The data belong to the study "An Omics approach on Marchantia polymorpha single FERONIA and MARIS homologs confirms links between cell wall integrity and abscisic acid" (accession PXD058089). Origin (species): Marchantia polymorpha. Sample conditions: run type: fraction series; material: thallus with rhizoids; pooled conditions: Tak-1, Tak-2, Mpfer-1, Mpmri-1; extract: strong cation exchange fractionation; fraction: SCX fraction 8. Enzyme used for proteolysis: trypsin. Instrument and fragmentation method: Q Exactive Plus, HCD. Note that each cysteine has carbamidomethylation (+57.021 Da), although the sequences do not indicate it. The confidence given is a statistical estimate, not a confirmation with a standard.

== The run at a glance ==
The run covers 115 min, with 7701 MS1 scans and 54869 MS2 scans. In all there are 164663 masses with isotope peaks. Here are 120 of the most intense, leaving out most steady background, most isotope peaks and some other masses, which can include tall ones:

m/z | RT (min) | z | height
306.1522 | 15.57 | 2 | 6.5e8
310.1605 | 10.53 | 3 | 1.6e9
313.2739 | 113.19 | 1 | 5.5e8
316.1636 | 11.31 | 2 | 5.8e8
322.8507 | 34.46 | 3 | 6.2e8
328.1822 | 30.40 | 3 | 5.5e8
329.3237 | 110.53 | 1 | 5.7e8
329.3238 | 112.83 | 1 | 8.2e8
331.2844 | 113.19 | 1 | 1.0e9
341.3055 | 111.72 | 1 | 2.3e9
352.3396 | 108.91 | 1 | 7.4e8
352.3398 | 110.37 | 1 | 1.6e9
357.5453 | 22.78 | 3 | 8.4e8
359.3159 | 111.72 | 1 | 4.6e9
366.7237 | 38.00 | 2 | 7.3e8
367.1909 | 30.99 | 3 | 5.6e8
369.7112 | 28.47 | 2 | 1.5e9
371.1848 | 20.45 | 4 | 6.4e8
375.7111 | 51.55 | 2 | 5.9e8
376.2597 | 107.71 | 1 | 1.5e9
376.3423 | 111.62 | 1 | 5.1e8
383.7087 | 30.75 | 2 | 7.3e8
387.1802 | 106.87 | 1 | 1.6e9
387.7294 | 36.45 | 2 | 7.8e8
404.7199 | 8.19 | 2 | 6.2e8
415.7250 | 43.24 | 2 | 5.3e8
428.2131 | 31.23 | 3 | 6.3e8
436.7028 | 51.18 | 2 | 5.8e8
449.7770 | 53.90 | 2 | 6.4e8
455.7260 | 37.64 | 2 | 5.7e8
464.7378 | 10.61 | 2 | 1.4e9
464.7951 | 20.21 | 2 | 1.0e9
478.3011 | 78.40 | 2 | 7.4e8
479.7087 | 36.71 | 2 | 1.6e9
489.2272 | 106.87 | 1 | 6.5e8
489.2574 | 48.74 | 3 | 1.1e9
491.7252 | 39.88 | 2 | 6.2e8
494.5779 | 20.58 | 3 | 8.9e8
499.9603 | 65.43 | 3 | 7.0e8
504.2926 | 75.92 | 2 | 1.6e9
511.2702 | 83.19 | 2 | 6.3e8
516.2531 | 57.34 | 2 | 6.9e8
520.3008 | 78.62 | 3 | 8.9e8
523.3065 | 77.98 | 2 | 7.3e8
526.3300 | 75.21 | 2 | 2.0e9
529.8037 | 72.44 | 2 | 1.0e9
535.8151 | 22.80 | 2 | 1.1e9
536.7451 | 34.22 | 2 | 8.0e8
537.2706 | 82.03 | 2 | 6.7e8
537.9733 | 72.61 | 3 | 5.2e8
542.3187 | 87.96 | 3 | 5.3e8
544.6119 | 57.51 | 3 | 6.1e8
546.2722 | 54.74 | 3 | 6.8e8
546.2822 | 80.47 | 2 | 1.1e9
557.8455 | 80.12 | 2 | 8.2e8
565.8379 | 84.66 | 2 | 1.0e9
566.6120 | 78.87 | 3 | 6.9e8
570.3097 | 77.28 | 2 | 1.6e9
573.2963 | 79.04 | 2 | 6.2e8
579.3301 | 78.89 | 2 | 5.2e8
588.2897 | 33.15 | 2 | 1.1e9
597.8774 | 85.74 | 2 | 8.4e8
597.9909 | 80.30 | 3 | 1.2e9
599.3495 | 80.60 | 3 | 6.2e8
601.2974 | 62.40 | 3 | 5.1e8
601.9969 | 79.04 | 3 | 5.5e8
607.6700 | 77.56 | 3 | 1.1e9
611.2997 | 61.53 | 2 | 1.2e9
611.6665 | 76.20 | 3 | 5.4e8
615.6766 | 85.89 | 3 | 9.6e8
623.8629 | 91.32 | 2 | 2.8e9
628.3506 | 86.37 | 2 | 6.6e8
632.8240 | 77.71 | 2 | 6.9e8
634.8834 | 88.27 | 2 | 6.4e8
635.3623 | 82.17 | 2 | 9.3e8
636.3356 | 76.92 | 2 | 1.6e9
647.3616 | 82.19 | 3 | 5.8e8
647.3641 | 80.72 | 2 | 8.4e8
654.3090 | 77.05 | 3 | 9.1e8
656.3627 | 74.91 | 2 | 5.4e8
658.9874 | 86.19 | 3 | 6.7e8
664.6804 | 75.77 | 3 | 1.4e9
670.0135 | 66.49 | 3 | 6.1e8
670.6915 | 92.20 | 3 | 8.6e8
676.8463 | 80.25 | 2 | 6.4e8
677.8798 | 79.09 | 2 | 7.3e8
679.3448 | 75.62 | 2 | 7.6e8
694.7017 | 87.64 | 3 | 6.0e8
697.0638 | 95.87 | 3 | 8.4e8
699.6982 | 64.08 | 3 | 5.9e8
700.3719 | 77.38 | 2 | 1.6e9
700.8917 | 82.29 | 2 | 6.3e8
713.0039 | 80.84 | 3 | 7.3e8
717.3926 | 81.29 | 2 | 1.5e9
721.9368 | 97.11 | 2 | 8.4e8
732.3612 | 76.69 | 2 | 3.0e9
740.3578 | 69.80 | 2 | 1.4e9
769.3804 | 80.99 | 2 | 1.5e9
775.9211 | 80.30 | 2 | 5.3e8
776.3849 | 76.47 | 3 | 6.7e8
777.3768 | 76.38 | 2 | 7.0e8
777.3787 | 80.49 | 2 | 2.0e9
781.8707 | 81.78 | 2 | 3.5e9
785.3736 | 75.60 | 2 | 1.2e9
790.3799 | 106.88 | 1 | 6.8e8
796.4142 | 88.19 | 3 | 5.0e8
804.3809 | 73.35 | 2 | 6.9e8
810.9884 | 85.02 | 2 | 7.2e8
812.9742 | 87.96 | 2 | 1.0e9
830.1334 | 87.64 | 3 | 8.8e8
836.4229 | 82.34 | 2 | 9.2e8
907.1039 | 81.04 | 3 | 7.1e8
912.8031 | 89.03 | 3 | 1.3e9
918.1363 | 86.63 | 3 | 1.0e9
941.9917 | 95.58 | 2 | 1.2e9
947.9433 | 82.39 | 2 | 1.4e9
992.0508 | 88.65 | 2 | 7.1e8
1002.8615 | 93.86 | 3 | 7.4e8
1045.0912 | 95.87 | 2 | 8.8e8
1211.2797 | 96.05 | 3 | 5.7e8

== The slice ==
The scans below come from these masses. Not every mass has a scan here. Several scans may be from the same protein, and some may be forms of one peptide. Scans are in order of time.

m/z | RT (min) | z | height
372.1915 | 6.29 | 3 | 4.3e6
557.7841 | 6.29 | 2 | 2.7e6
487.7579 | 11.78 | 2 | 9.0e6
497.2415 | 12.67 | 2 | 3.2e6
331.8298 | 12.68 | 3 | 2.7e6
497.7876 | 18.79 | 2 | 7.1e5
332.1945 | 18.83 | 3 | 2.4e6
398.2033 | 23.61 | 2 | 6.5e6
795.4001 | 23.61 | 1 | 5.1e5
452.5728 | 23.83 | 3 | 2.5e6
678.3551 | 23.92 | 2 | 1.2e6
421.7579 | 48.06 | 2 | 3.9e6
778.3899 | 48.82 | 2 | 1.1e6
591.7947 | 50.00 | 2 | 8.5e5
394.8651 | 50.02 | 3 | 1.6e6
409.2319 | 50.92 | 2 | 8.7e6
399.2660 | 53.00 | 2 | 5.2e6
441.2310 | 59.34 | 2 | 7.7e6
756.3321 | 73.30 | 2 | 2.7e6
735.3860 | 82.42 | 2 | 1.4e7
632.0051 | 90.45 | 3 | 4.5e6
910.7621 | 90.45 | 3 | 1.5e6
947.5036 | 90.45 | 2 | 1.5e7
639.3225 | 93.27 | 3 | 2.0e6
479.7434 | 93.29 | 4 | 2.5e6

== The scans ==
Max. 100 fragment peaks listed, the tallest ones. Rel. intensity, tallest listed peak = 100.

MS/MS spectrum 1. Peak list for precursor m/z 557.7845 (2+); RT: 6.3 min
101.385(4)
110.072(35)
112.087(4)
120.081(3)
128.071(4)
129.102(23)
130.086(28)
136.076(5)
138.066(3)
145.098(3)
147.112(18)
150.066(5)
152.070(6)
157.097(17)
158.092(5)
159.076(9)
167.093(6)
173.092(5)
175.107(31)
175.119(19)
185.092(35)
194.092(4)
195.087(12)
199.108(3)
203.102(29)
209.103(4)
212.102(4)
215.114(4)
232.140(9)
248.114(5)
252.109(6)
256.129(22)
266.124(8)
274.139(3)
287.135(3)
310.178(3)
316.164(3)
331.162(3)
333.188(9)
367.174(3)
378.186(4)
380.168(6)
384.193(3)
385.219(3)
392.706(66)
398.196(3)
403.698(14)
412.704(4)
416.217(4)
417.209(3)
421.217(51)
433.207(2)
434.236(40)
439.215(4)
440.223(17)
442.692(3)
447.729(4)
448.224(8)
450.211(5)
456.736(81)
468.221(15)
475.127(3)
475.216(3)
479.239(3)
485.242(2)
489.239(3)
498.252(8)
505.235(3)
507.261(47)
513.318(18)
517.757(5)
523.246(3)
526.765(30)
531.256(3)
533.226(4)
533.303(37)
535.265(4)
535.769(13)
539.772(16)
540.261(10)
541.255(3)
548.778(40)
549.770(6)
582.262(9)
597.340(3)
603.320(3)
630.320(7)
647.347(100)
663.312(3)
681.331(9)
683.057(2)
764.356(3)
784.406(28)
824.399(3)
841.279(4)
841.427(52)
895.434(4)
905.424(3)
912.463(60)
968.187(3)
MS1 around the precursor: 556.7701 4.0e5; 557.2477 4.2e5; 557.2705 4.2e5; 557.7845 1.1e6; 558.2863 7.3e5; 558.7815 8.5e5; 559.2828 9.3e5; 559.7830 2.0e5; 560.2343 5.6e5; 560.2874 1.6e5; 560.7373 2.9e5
Peak assignments: 175.119 = y1 | 232.140 = y2 | 333.188 = y3 | 434.236 = y4 | 533.303 = y5 | 647.347 = y6 | 784.406 = y7 | 392.706 = y7++ | 841.427 = y8 | 421.217 = y8++ | 912.463 = y9 | 456.736 = y9++ | 507.261 = y10++ | 203.102 = b2 | 274.139 = b3 | 331.162 = b4 | 468.221 = b5 | 582.262 = b6 | 681.331 = b7 | 158.092 = y1-NH3 | 215.114 = y2-NH3 | 316.164 = y3-NH3 | 417.209 = y4-NH3 | 630.320 = y6-NH3 | 384.193 = y7-NH3++ | 824.399 = y8-NH3 | 412.704 = y8-NH3++ | 895.434 = y9-NH3 | 447.729 = y9-H2O++ | 448.224 = y9-NH3++ | 498.252 = y10-H2O++ | 185.092 = b2-H2O | 256.129 = b3-H2O | 450.211 = b5-H2O | 175.107 = a2 | 440.223 = a5 | 548.778 = precursor-H2O++ | 145.098 = int. TA-CO | 159.076 = int. TG | 167.093 = int. GH-CO | 173.092 = int. TA | 195.087 = int. GH | 252.109 = int. HN | 266.124 = int. AGH | 367.174 = int. TAGH | 380.168 = int. AGHN | 416.217 = int. NVTT | 110.072 = Imm-H | 112.087 = Imm-R-NH3
Peptide candidates:
#1 TTAGHNVTTGR | 0.99

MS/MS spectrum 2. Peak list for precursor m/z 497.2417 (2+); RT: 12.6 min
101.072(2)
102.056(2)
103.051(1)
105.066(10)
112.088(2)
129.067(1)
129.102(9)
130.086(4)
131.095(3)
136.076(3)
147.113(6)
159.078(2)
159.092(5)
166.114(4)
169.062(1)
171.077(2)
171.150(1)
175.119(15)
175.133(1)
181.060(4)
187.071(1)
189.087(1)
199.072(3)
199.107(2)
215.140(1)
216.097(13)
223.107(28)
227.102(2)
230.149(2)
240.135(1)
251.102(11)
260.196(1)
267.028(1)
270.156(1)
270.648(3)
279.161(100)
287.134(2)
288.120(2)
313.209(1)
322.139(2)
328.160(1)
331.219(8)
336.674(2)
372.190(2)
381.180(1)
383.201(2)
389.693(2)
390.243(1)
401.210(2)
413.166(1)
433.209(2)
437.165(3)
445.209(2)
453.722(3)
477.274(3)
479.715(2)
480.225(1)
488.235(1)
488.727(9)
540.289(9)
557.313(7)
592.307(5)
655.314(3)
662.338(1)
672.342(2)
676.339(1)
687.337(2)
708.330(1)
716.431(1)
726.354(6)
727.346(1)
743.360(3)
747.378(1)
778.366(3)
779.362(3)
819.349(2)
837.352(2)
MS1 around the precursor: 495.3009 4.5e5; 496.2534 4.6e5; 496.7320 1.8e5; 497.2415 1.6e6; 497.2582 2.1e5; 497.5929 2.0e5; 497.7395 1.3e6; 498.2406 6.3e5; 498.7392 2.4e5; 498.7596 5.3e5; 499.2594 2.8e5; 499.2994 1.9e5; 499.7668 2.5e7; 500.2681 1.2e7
Peak assignments: 175.119 = y1 | 331.219 = y2 | 557.313 = y4 | 279.161 = y4++ | 672.342 = y5 | 336.674 = y5++ | 372.190 = y6++ | 453.722 = y7++ | 251.102 = b2 | 322.139 = b3 | 437.165 = b4 | 313.209 = y2-H2O | 540.289 = y4-NH3 | 270.156 = y4-H2O++ | 270.648 = y4-NH3++ | 655.314 = y5-NH3 | 328.160 = y5-NH3++ | 726.354 = y6-NH3 | 445.209 = y7-NH3++ | 223.107 = a2 | 488.235 = precursor-H2O++ | 488.727 = precursor-NH3++ | 187.071 = int. AD | 199.107 = int. PE-CO | 227.102 = int. PE | 383.201 = int. PER | 413.166 = int. ADPE | 102.056 = Imm-E | 112.088 = Imm-R-NH3 | 136.076 = Imm-Y
Peptide candidates:
#1 SYADPERR | 0.90

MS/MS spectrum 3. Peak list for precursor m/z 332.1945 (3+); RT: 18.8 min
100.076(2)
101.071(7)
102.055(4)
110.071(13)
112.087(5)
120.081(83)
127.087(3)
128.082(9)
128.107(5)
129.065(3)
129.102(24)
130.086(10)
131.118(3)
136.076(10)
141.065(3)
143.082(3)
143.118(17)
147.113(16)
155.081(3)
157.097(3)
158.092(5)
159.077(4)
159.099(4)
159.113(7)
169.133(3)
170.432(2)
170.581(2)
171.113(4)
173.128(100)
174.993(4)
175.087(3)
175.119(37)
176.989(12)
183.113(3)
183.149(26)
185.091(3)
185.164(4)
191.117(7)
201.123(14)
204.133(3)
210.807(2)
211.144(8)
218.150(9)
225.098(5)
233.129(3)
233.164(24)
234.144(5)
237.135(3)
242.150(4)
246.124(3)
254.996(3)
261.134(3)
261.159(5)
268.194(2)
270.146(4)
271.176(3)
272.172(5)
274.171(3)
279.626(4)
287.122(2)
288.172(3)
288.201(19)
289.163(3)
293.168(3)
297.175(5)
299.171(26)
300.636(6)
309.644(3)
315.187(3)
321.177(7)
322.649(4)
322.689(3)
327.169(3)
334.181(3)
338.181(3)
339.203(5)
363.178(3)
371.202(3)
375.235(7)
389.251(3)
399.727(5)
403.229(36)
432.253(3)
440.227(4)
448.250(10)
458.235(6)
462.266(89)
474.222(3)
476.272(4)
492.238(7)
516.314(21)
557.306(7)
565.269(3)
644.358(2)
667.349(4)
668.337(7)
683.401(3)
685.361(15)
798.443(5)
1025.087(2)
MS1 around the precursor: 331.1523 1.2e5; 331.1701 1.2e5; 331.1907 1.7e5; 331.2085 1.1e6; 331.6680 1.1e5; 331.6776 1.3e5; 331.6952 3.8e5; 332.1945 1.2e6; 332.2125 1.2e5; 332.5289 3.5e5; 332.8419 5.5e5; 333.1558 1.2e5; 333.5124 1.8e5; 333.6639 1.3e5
Peak assignments: 147.113 = y1 | 234.144 = y2 | 321.177 = y3 | 458.235 = y4 | 557.306 = y5 | 685.361 = y6 | 798.443 = y7 | 399.727 = y7++ | 448.250 = y8++ | 299.171 = y8+++ | 129.102 = y1-H2O | 130.086 = y1-NH3 | 440.227 = y4-H2O | 667.349 = y6-H2O | 668.337 = y6-NH3 | 334.181 = y6-H2O++ | 169.133 = a2 | 101.071 = Imm-Q | 110.071 = Imm-H
Peptide candidates:
#1 VPIQVHSSK | 0.90

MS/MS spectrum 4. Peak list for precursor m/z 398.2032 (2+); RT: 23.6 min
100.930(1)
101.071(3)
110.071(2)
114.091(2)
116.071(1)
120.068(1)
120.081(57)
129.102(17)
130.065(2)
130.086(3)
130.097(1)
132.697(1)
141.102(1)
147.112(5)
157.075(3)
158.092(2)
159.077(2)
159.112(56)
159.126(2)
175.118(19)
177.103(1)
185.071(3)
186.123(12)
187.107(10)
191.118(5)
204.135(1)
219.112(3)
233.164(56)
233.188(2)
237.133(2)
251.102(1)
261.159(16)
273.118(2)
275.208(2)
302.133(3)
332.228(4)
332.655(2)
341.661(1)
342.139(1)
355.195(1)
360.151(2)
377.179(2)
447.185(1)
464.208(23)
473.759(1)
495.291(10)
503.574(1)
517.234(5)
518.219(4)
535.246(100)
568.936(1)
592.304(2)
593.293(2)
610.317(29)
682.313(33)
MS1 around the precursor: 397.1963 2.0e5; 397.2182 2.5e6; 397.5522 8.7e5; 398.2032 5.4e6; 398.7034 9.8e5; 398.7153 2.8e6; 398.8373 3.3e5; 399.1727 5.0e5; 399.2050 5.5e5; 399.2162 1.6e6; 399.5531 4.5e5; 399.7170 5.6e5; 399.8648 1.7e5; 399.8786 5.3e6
Peak assignments: 175.118 = y1 | 377.179 = y3 | 464.208 = y4 | 535.246 = y5 | 682.313 = y6 | 341.661 = y6++ | 261.159 = b2 | 158.092 = y1-NH3 | 273.118 = y2-NH3 | 360.151 = y3-NH3 | 447.185 = y4-NH3 | 517.234 = y5-H2O | 518.219 = y5-NH3 | 332.655 = y6-H2O++ | 233.164 = a2 | 159.077 = int. AS | 191.118 = int. FA-CO | 219.112 = int. FA | 120.081 = Imm-F
Peptide candidates:
#1 LFASSDR | 0.90

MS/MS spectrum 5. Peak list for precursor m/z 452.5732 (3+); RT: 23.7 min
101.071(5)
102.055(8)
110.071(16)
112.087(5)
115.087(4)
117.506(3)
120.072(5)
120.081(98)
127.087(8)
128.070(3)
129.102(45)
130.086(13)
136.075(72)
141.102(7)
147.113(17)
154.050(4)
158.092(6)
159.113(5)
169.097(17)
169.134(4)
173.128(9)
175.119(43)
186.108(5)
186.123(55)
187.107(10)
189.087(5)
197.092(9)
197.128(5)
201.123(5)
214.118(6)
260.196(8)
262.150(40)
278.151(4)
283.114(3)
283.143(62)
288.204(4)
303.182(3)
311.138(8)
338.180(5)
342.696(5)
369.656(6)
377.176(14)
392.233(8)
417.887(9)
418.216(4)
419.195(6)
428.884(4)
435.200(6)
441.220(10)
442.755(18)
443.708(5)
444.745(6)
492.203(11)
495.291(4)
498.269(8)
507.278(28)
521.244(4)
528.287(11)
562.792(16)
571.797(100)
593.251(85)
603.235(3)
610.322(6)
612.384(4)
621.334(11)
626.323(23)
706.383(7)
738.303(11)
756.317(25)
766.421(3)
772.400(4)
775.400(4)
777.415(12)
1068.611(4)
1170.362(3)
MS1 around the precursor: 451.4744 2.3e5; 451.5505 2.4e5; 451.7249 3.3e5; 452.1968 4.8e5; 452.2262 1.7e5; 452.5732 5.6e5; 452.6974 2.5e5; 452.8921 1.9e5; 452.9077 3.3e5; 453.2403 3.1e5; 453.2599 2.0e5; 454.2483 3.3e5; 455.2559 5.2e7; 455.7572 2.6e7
Peak assignments: 175.119 = y1 | 528.287 = y5 | 342.696 = y6++ | 392.233 = y7++ | 442.755 = y8++ | 507.278 = y9++ | 571.797 = y10++ | 621.334 = y11++ | 214.118 = b2 | 158.092 = y1-NH3 | 766.421 = y7-NH3 | 498.269 = y9-H2O++ | 562.792 = y10-H2O++ | 197.092 = b2-NH3 | 186.123 = a2 | 101.071 = Imm-Q | 102.055 = Imm-E | 112.087 = Imm-R-NH3
Peptide candidates:
#1 NVEETVRPGQAR | 0.99
Likely interfering peptide: FYTDDSR (2+), giving 262.150 = y2 | 311.138 = b2 | 377.176 = y3 | 492.203 = y4 | 593.251 = y5 | 756.317 = y6

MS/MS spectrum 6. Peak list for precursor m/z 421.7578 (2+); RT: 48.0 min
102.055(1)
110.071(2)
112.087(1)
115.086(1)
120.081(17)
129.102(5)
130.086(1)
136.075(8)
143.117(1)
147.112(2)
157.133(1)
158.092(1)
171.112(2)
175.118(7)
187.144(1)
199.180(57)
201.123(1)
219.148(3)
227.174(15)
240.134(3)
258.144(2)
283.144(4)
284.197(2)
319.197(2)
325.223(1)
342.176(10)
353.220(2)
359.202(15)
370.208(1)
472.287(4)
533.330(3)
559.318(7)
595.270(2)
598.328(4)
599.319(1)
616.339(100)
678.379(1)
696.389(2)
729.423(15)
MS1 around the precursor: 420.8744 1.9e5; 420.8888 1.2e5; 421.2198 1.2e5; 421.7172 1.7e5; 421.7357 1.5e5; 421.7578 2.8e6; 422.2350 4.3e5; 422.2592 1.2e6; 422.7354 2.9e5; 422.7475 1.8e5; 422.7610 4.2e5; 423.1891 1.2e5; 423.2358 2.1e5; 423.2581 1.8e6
Peak assignments: 175.118 = y1 | 359.202 = y3 | 472.287 = y4 | 559.318 = y5 | 616.339 = y6 | 729.423 = y7 | 227.174 = b2 | 284.197 = b3 | 158.092 = y1-NH3 | 342.176 = y3-NH3 | 598.328 = y6-H2O | 353.220 = b4-H2O | 199.180 = a2 | 143.117 = int. LG-CO | 171.112 = int. LG | 201.123 = int. SI | 240.134 = int. LGS-H2O | 258.144 = int. LGS | 112.087 = Imm-R-NH3
Peptide candidates:
#1 LLGSIPSR | 0.99

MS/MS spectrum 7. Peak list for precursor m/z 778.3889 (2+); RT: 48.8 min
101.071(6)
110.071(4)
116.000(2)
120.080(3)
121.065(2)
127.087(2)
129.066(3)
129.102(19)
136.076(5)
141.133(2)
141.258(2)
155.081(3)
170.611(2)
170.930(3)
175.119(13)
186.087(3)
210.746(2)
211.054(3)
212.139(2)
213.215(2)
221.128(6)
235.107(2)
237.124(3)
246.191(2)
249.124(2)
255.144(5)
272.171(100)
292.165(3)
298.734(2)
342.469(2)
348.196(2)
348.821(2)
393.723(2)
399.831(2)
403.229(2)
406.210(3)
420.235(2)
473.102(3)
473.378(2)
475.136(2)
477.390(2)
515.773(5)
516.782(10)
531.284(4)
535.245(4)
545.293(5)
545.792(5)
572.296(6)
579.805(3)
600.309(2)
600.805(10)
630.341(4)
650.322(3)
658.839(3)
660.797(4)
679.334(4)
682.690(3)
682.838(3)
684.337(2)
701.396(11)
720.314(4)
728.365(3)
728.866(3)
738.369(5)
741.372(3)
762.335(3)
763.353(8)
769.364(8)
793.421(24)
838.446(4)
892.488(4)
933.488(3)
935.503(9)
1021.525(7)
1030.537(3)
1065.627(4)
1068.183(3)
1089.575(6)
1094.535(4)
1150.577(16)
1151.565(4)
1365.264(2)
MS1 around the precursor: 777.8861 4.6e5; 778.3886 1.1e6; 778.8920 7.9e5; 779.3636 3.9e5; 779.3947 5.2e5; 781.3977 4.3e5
Peak assignments: 175.119 = y1 | 793.421 = y7 | 892.488 = y8 | 1021.525 = y9 | 1150.577 = y10 | 406.210 = b4 | 535.245 = b5 | 763.353 = b7 | 679.334 = y6-NH3 | 741.372 = y13-NH3++ | 136.076 = Imm-Y
Peptide candidates:
#1 GGYKEEVPYVASTR | 0.60

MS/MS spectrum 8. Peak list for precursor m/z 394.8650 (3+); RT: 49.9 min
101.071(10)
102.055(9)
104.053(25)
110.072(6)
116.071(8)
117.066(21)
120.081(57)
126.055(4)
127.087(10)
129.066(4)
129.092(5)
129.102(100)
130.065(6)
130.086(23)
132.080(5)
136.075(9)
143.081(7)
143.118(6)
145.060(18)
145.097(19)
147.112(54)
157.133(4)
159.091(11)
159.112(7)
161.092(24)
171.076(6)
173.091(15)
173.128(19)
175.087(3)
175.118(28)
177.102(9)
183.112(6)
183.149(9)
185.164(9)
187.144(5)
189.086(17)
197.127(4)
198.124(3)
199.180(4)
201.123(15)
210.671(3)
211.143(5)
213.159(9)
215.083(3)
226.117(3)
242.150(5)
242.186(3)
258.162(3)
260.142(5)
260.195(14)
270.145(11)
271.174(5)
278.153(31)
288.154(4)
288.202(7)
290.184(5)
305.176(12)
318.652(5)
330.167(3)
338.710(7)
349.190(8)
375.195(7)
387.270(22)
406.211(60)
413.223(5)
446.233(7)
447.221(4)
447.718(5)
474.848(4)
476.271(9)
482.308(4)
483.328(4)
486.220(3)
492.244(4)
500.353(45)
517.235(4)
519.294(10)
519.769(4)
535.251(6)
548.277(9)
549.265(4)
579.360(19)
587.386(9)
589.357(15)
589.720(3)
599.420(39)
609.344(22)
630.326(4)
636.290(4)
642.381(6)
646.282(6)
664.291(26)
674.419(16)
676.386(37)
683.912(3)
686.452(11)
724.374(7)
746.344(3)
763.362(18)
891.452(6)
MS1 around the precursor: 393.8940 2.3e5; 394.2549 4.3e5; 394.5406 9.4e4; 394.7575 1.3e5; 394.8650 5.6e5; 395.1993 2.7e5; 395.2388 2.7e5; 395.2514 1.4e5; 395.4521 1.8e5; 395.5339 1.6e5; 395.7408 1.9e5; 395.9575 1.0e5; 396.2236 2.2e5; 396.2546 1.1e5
Peak assignments: 147.112 = y1 | 278.153 = y2 | 349.190 = y3 | 406.211 = y4 | 519.294 = y5 | 763.362 = y7 | 891.452 = y8 | 446.233 = y8++ | 519.769 = y9++ | 548.277 = y10++ | 145.060 = b2 | 535.251 = b5 | 664.291 = b6 | 129.102 = y1-H2O | 130.086 = y1-NH3 | 260.142 = y2-H2O | 630.326 = y6-H2O | 746.344 = y7-NH3 | 517.235 = b5-H2O | 646.282 = b6-H2O | 117.066 = a2 | 242.150 = int. LGA | 102.055 = Imm-E | 104.053 = Imm-M | 120.081 = Imm-F
Peptide candidates:
#1 SGFKDELGAMK | 0.99

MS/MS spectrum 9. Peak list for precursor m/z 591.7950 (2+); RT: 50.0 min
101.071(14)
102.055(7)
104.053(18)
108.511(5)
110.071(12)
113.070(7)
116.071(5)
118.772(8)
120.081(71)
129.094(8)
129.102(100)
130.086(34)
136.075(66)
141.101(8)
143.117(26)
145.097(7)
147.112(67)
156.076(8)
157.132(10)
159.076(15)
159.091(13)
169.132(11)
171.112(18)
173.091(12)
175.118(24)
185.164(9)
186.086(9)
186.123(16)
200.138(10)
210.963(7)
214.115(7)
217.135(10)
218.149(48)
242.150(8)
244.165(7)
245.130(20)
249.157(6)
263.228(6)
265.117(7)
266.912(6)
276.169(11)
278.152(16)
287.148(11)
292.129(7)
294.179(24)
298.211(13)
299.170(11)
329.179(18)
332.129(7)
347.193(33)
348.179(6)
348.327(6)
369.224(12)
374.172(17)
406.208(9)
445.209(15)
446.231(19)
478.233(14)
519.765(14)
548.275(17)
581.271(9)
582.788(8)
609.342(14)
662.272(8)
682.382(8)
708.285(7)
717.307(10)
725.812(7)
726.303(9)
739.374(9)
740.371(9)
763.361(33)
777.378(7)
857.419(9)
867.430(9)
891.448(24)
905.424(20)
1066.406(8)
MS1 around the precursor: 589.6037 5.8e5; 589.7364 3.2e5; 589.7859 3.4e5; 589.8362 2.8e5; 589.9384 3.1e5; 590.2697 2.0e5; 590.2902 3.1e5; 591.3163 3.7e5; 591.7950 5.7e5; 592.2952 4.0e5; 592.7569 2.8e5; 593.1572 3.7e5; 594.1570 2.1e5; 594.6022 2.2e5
Same neutral mass as scan 8, at another charge and at about the same time. Recurring here: that scan's y1, y2, y4, y7, y8, y8++, y9++ and y10++.
Peak assignments: 147.112 = y1 | 278.152 = y2 | 406.208 = y4 | 763.361 = y7 | 891.448 = y8 | 446.231 = y8++ | 519.765 = y9++ | 548.275 = y10++ | 292.129 = b3 | 777.378 = b7 | 905.424 = b9 | 129.102 = y1-H2O | 130.086 = y1-NH3 | 582.788 = precursor-H2O++ | 242.150 = int. LGA | 102.055 = Imm-E | 104.053 = Imm-M | 120.081 = Imm-F
Peptide candidates:
#1 SGFKDELGAMK | 0.99

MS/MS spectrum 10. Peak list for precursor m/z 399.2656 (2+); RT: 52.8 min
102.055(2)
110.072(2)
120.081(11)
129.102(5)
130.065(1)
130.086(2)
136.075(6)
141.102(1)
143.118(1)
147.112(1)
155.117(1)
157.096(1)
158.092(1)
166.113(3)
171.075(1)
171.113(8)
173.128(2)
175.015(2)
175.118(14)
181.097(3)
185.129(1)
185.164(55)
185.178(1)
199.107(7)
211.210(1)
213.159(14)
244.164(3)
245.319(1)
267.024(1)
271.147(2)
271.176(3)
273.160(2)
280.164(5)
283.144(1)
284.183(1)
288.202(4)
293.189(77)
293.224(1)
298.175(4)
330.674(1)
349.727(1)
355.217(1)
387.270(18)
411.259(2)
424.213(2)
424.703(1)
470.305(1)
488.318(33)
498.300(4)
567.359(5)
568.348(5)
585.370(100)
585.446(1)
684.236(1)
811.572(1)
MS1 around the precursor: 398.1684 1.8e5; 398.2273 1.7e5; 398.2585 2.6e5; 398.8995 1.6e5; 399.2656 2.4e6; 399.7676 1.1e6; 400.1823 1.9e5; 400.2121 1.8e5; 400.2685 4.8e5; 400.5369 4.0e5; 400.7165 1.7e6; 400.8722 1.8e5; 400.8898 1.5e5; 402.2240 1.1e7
Peak assignments: 175.118 = y1 | 288.202 = y2 | 387.270 = y3 | 488.318 = y4 | 585.370 = y5 | 293.189 = y5++ | 349.727 = y6++ | 213.159 = b2 | 411.259 = b4 | 158.092 = y1-NH3 | 271.176 = y2-NH3 | 470.305 = y4-H2O | 567.359 = y5-H2O | 568.348 = y5-NH3 | 284.183 = y5-H2O++ | 185.164 = a2 | 171.113 = int. PT-CO | 181.097 = int. PT-H2O | 199.107 = int. PT | 280.164 = int. PTV-H2O | 298.175 = int. PTV
Peptide candidates:
#1 VLPTVIR | 0.99

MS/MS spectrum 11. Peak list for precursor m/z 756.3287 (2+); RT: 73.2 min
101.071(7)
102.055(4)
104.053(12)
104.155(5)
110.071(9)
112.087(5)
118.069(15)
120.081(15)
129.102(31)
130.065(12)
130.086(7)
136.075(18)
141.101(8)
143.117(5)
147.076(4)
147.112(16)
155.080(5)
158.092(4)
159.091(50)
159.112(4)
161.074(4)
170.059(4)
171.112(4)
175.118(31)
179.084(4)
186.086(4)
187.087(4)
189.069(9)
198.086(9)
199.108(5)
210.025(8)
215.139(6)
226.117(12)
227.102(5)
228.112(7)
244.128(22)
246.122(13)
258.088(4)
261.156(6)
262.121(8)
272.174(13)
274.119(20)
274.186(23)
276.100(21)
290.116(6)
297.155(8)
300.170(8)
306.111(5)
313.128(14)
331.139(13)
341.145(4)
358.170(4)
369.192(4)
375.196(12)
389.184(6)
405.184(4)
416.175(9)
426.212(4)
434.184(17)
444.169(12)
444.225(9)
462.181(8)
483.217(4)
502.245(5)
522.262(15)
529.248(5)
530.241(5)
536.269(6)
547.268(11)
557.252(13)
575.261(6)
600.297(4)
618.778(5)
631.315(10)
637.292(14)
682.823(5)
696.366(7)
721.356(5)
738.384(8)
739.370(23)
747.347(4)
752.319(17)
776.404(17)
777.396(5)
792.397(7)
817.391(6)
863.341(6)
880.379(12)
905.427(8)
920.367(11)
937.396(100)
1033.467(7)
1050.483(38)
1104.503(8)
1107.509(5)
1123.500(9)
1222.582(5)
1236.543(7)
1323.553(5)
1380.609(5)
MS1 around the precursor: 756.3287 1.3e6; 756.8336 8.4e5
Peak assignments: 147.112 = y1 | 261.156 = y2 | 375.196 = y3 | 522.262 = y4 | 637.292 = y5 | 752.319 = y6 | 880.379 = y7 | 937.396 = y8 | 1050.483 = y9 | 1236.543 = y10 | 618.778 = y10++ | 1380.609 = y12 | 189.069 = b2 | 276.100 = b3 | 462.181 = b4 | 575.261 = b5 | 129.102 = y1-H2O | 130.086 = y1-NH3 | 244.128 = y2-NH3 | 358.170 = y3-NH3 | 863.341 = y7-NH3 | 920.367 = y8-NH3 | 1033.467 = y9-NH3 | 258.088 = b3-H2O | 444.169 = b4-H2O | 557.252 = b5-H2O | 161.074 = a2 | 434.184 = a4 | 547.268 = a5 | 143.117 = int. LG-CO | 158.092 = int. GQ-CO | 171.112 = int. LG | 186.086 = int. GQ | 246.122 = int. SW-CO | 272.174 = int. WL-CO | 274.119 = int. SW | 300.170 = int. WL | 313.128 = int. GSW-H2O | 331.139 = int. GSW | 444.225 = int. GSWL | 101.071 = Imm-Q | 104.053 = Imm-M | 120.081 = Imm-F | 159.091 = Imm-W
Peptide candidates:
#1 MGSWLGQDDFNNK | 0.90

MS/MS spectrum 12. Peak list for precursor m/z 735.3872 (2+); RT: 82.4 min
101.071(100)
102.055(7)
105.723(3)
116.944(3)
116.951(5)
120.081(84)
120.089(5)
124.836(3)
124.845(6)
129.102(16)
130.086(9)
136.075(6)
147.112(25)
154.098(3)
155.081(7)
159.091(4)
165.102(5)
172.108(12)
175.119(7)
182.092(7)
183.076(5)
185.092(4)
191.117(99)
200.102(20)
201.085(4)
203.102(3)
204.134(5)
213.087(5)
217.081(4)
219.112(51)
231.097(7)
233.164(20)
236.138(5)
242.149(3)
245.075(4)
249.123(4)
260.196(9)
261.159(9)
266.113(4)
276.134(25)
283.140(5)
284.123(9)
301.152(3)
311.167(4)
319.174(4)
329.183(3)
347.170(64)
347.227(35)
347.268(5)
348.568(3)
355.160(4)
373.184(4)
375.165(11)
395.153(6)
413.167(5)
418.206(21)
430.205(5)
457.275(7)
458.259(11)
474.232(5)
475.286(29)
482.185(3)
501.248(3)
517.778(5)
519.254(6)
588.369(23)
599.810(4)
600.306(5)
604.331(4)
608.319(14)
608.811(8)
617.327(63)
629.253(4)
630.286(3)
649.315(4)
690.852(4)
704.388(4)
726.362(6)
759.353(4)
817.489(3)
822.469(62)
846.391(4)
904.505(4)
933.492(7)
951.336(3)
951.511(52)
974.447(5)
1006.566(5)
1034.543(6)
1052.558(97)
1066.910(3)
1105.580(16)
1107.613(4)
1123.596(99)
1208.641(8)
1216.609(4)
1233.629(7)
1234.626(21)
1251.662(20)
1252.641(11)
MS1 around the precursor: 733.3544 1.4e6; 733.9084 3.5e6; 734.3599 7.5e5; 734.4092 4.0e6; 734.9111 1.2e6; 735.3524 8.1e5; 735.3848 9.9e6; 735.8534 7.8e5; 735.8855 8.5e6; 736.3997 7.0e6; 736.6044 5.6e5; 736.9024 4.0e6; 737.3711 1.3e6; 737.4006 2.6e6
Peak assignments: 147.112 = y1 | 260.196 = y2 | 347.227 = y3 | 475.286 = y4 | 588.369 = y5 | 822.469 = y7 | 951.511 = y8 | 1052.558 = y9 | 1123.596 = y10 | 1251.662 = y11 | 219.112 = b2 | 347.170 = b3 | 418.206 = b4 | 519.254 = b5 | 129.102 = y1-H2O | 130.086 = y1-NH3 | 457.275 = y4-H2O | 458.259 = y4-NH3 | 1034.543 = y9-H2O | 517.778 = y9-H2O++ | 1105.580 = y10-H2O | 1234.626 = y11-NH3 | 617.327 = y11-H2O++ | 501.248 = b5-H2O | 630.286 = b6-H2O | 191.117 = a2 | 319.174 = a3 | 172.108 = int. QA-CO | 200.102 = int. QA | 203.102 = int. TE-CO | 213.087 = int. TE-H2O | 217.081 = int. ES | 231.097 = int. TE | 233.164 = int. FL-CO | 242.149 = int. LQ | 261.159 = int. FL | 276.134 = int. FQ | 283.140 = int. QAT-H2O | 301.152 = int. QAT | 329.183 = int. LQS | 101.071 = Imm-Q | 102.055 = Imm-E | 120.081 = Imm-F
Peptide candidates:
#1 AFQATESFLQSIK | 0.99

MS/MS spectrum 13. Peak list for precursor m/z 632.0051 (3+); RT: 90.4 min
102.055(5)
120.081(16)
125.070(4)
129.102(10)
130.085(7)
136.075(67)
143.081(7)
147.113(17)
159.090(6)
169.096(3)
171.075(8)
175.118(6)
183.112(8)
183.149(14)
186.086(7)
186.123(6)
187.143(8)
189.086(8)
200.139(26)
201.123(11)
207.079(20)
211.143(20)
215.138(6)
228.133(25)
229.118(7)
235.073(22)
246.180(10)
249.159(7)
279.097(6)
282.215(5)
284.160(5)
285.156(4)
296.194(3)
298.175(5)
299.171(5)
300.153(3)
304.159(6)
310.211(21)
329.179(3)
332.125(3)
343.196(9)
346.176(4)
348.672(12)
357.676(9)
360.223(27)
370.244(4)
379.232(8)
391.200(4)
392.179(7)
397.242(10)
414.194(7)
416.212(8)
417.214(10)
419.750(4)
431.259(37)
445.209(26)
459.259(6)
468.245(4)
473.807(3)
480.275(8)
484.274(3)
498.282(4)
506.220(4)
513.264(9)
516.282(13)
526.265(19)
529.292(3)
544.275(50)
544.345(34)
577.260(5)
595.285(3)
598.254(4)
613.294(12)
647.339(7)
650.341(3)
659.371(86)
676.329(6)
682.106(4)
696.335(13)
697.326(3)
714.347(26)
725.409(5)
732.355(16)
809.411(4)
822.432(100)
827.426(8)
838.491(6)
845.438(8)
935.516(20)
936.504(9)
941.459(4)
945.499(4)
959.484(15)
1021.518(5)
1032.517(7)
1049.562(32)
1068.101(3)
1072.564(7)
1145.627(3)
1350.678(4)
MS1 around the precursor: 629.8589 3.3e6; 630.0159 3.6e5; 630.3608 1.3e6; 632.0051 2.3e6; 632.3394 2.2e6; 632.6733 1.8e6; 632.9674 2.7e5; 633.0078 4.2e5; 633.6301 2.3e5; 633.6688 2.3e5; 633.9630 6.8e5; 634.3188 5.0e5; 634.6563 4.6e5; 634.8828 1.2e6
Peak assignments: 147.113 = y1 | 246.180 = y2 | 360.223 = y3 | 431.259 = y4 | 544.345 = y5 | 659.371 = y6 | 822.432 = y7 | 935.516 = y8 | 1049.562 = y9 | 235.073 = b2 | 332.125 = b3 | 445.209 = b4 | 544.275 = b5 | 732.355 = b7 | 845.438 = b8 | 959.484 = b9 | 1072.564 = b10 | 129.102 = y1-H2O | 130.085 = y1-NH3 | 343.196 = y3-NH3 | 459.259 = y8-H2O++ | 516.282 = y9-H2O++ | 1145.627 = y10-NH3 | 171.075 = b2-CH4SO | 526.265 = b5-H2O | 613.294 = b6-H2O | 714.347 = b7-H2O | 827.426 = b8-H2O | 941.459 = b9-H2O | 207.079 = a2 | 417.214 = a4 | 183.149 = int. PL-CO | 186.086 = int. AN | 187.143 = int. TL-CO | 189.086 = int. ST | 200.139 = int. LN-CO | 201.123 = int. DI-CO | 211.143 = int. PL | 215.138 = int. TL | 228.133 = int. LN | 229.118 = int. DI | 279.097 = int. YD | 285.156 = int. ANV | 298.175 = int. SPL | 299.171 = int. IAN | 300.153 = int. DIA | 310.211 = int. PLV | 329.179 = int. TLN | 392.179 = int. LYD | 397.242 = int. SPLV | 414.194 = int. DIAN | 416.212 = int. STLN | 506.220 = int. NLYD | 136.075 = Imm-Y
Peptide candidates:
#1 M(ox)SPLVSTLNLYDIANVK | 0.99

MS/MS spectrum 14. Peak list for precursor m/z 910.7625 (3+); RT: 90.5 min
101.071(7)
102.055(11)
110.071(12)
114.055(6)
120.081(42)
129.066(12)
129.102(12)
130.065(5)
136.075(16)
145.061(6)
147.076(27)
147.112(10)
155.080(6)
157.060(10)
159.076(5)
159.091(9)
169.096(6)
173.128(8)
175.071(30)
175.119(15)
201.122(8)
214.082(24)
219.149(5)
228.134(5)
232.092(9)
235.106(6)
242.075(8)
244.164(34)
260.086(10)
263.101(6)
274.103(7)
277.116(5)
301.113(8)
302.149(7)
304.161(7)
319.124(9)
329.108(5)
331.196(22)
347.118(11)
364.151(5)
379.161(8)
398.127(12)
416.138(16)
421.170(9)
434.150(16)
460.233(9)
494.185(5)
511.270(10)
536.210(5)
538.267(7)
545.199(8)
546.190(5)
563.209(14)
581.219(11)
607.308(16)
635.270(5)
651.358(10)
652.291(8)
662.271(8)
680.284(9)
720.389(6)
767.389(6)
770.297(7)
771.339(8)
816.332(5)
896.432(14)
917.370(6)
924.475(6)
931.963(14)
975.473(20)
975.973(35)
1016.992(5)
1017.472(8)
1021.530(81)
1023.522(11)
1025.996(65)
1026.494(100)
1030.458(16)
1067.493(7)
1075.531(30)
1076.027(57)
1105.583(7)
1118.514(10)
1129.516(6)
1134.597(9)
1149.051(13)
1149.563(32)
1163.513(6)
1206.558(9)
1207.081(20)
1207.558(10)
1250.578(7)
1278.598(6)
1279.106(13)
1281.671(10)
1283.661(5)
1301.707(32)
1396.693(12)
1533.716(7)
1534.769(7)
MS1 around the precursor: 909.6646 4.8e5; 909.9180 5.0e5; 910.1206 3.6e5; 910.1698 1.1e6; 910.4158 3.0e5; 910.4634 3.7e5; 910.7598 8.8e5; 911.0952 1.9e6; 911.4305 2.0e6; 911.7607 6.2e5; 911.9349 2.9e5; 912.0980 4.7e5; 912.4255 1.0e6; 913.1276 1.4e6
Peak assignments: 147.112 = y1 | 244.164 = y2 | 331.196 = y3 | 460.233 = y4 | 607.308 = y5 | 304.161 = y5++ | 720.389 = y6 | 924.475 = y8 | 1021.530 = y9 | 511.270 = y9++ | 1281.671 = y11 | 1396.693 = y12 | 767.389 = y13++ | 896.432 = y16++ | 931.963 = y17++ | 975.473 = y18++ | 1025.996 = y19++ | 1075.531 = y20++ | 1149.051 = y21++ | 1206.558 = y22++ | 1278.598 = y24++ | 175.071 = b2 | 232.092 = b3 | 319.124 = b4 | 434.150 = b5 | 581.219 = b6 | 680.284 = b7 | 129.102 = y1-H2O | 1016.992 = y19-H2O++ | 1017.472 = y19-NH3++ | 157.060 = b2-H2O | 214.082 = b3-H2O | 301.113 = b4-H2O | 416.138 = b5-H2O | 563.209 = b6-H2O | 662.271 = b7-H2O | 147.076 = a2 | 652.291 = a7 | 101.071 = int. AG-CO | 129.066 = int. AG | 145.061 = int. SG | 155.080 = int. PG | 159.076 = int. SA | 173.128 = int. VT-CO | 201.122 = int. VT | 235.106 = int. DF-CO | 242.075 = int. GSD-H2O | 260.086 = int. GSD | 263.101 = int. DF | 277.116 = int. FE | 302.149 = int. PGF | 347.118 = int. SGSD | 364.151 = int. FES | 102.055 = Imm-E | 110.071 = Imm-H | 120.081 = Imm-F | 975.973 = y18++ 13C | 1026.494 = y19++ 13C | 1076.027 = y20++ 13C | 1279.106 = y24++ 13C
Peptide candidates:
#1 SSGSDFVTSAGNSHDFLPGFIFESPK | 0.99

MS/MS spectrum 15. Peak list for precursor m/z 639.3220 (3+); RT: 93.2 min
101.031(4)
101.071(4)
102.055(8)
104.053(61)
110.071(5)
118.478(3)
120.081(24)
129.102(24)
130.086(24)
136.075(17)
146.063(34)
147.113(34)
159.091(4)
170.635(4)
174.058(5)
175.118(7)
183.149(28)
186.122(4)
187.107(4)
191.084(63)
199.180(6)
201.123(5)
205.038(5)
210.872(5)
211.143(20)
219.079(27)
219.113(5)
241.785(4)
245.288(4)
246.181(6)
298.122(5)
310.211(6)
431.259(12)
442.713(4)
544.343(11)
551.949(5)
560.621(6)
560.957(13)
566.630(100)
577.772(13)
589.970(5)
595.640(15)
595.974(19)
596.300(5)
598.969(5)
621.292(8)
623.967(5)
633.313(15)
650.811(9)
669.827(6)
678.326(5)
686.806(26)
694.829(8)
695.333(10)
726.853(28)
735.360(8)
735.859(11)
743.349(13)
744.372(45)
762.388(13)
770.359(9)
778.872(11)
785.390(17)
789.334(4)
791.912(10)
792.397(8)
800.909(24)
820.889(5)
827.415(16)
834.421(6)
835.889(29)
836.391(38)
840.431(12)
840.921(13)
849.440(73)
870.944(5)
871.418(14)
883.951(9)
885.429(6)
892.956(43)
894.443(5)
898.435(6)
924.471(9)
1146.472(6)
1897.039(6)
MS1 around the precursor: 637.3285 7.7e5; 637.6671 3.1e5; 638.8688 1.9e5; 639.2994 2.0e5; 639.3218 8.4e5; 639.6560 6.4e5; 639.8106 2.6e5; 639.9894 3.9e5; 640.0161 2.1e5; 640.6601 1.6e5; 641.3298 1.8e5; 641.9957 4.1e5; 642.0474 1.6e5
Against scan 13, the neutral mass is about 21.95 Da heavier. The peaks in common include scan 13's y1, y2, y4 and y5.
Peak assignments: 147.113 = y1 | 246.181 = y2 | 431.259 = y4 | 544.343 = y5 | 744.372 = y13++ | 800.909 = y14++ | 849.440 = y15++ | 566.630 = y15+++ | 892.956 = y16++ | 595.640 = y16+++ | 219.079 = b2 | 129.102 = y1-H2O | 130.086 = y1-NH3 | 735.360 = y13-H2O++ | 735.859 = y13-NH3++ | 791.912 = y14-H2O++ | 792.397 = y14-NH3++ | 840.431 = y15-H2O++ | 840.921 = y15-NH3++ | 883.951 = y16-H2O++ | 298.122 = b3-H2O | 191.084 = a2 | 633.313 = precursor-H2O+++ | 183.149 = int. PL-CO | 187.107 = int. VS | 211.143 = int. PL | 310.211 = int. PLV | 104.053 = Imm-M | 136.075 = Imm-Y | 595.974 = y16+++ 13C
Peptide candidates:
#1 MSPLVSTLNLYDIANVK, carrying a calcium ion in place of two protons (+37.947 Da) at an undetermined site | 0.90

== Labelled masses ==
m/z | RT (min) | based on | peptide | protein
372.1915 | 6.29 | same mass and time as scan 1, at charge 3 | TTAGHNVTTGR | DCD domain-containing protein (A0AAF6AQ39)
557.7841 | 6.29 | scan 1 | TTAGHNVTTGR | DCD domain-containing protein (A0AAF6AQ39)
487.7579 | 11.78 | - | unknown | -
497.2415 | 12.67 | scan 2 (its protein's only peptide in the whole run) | SYADPERR | Rhodanese domain-containing protein (A0AAF6BMQ4) (rests on one peptide)
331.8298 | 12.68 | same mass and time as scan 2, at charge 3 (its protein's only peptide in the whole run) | SYADPERR | Rhodanese domain-containing protein (A0AAF6BMQ4) (rests on one peptide)
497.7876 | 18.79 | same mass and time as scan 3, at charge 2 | VPIQVHSSK | DCD domain-containing protein (A0AAF6AQ39)
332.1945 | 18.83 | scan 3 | VPIQVHSSK | DCD domain-containing protein (A0AAF6AQ39)
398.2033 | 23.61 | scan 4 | LFASSDR | Protein kinase domain-containing protein (A0A176VFW1)
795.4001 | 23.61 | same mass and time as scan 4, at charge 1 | LFASSDR | Protein kinase domain-containing protein (A0A176VFW1)
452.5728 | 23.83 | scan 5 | NVEETVRPGQAR | malate dehydrogenase (A0A176VFG8)
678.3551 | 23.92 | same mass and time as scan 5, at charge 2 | NVEETVRPGQAR | malate dehydrogenase (A0A176VFG8)
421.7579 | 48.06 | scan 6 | LLGSIPSR | Protein kinase domain-containing protein (A0A176VFW1)
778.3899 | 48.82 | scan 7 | GGYKEEVPYVASTR (uncertain) | DCD domain-containing protein (A0AAF6AQ39), if the peptide is right
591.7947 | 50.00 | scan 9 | SGFKDELGAMK | DCD domain-containing protein (A0AAF6AQ39)
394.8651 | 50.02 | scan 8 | SGFKDELGAMK | DCD domain-containing protein (A0AAF6AQ39)
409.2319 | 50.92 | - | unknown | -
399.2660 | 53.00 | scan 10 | VLPTVIR | Protein kinase domain-containing protein (A0A176VFW1)
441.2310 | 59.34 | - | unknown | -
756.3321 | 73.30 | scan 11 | MGSWLGQDDFNNK | Protein kinase domain-containing protein (A0A176VFW1)
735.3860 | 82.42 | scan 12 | AFQATESFLQSIK | Protein kinase domain-containing protein (A0A176VFW1)
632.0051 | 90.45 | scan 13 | M(ox)SPLVSTLNLYDIANVK | malate dehydrogenase (A0A176VFG8)
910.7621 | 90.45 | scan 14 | SSGSDFVTSAGNSHDFLPGFIFESPK | DCD domain-containing protein (A0AAF6AQ39)
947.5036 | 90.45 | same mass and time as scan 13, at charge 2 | M(ox)SPLVSTLNLYDIANVK | malate dehydrogenase (A0A176VFG8)
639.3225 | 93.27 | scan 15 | MSPLVSTLNLYDIANVK, carrying a calcium ion in place of two protons (+37.947 Da) at an undetermined site | malate dehydrogenase (A0A176VFG8)
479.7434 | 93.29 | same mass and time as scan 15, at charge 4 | MSPLVSTLNLYDIANVK, carrying a calcium ion in place of two protons (+37.947 Da) at an undetermined site | malate dehydrogenase (A0A176VFG8)

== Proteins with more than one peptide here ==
- Scans 1, 3, 8, 9 and 14: 4 peptides of DCD domain-containing protein (Mp_1g14410, A0AAF6AQ39). These scans cover residues 100-110, 173-198, 379-387 and 428-438 of its 991 residues. Scan 7 may belong here too.
- Scans 4, 6, 10, 11 and 12: 5 peptides of Protein kinase domain-containing protein (AXG93_4751s1060, A0A176VFW1). These scans cover residues 271-278, 361-387 and 550-562 of its 834 residues.
- Scans 5, 13 and 15: 2 peptides of malate dehydrogenase (AXG93_3756s1060, A0A176VFG8). These scans cover residues 124-135 and 160-176 of its 457 residues.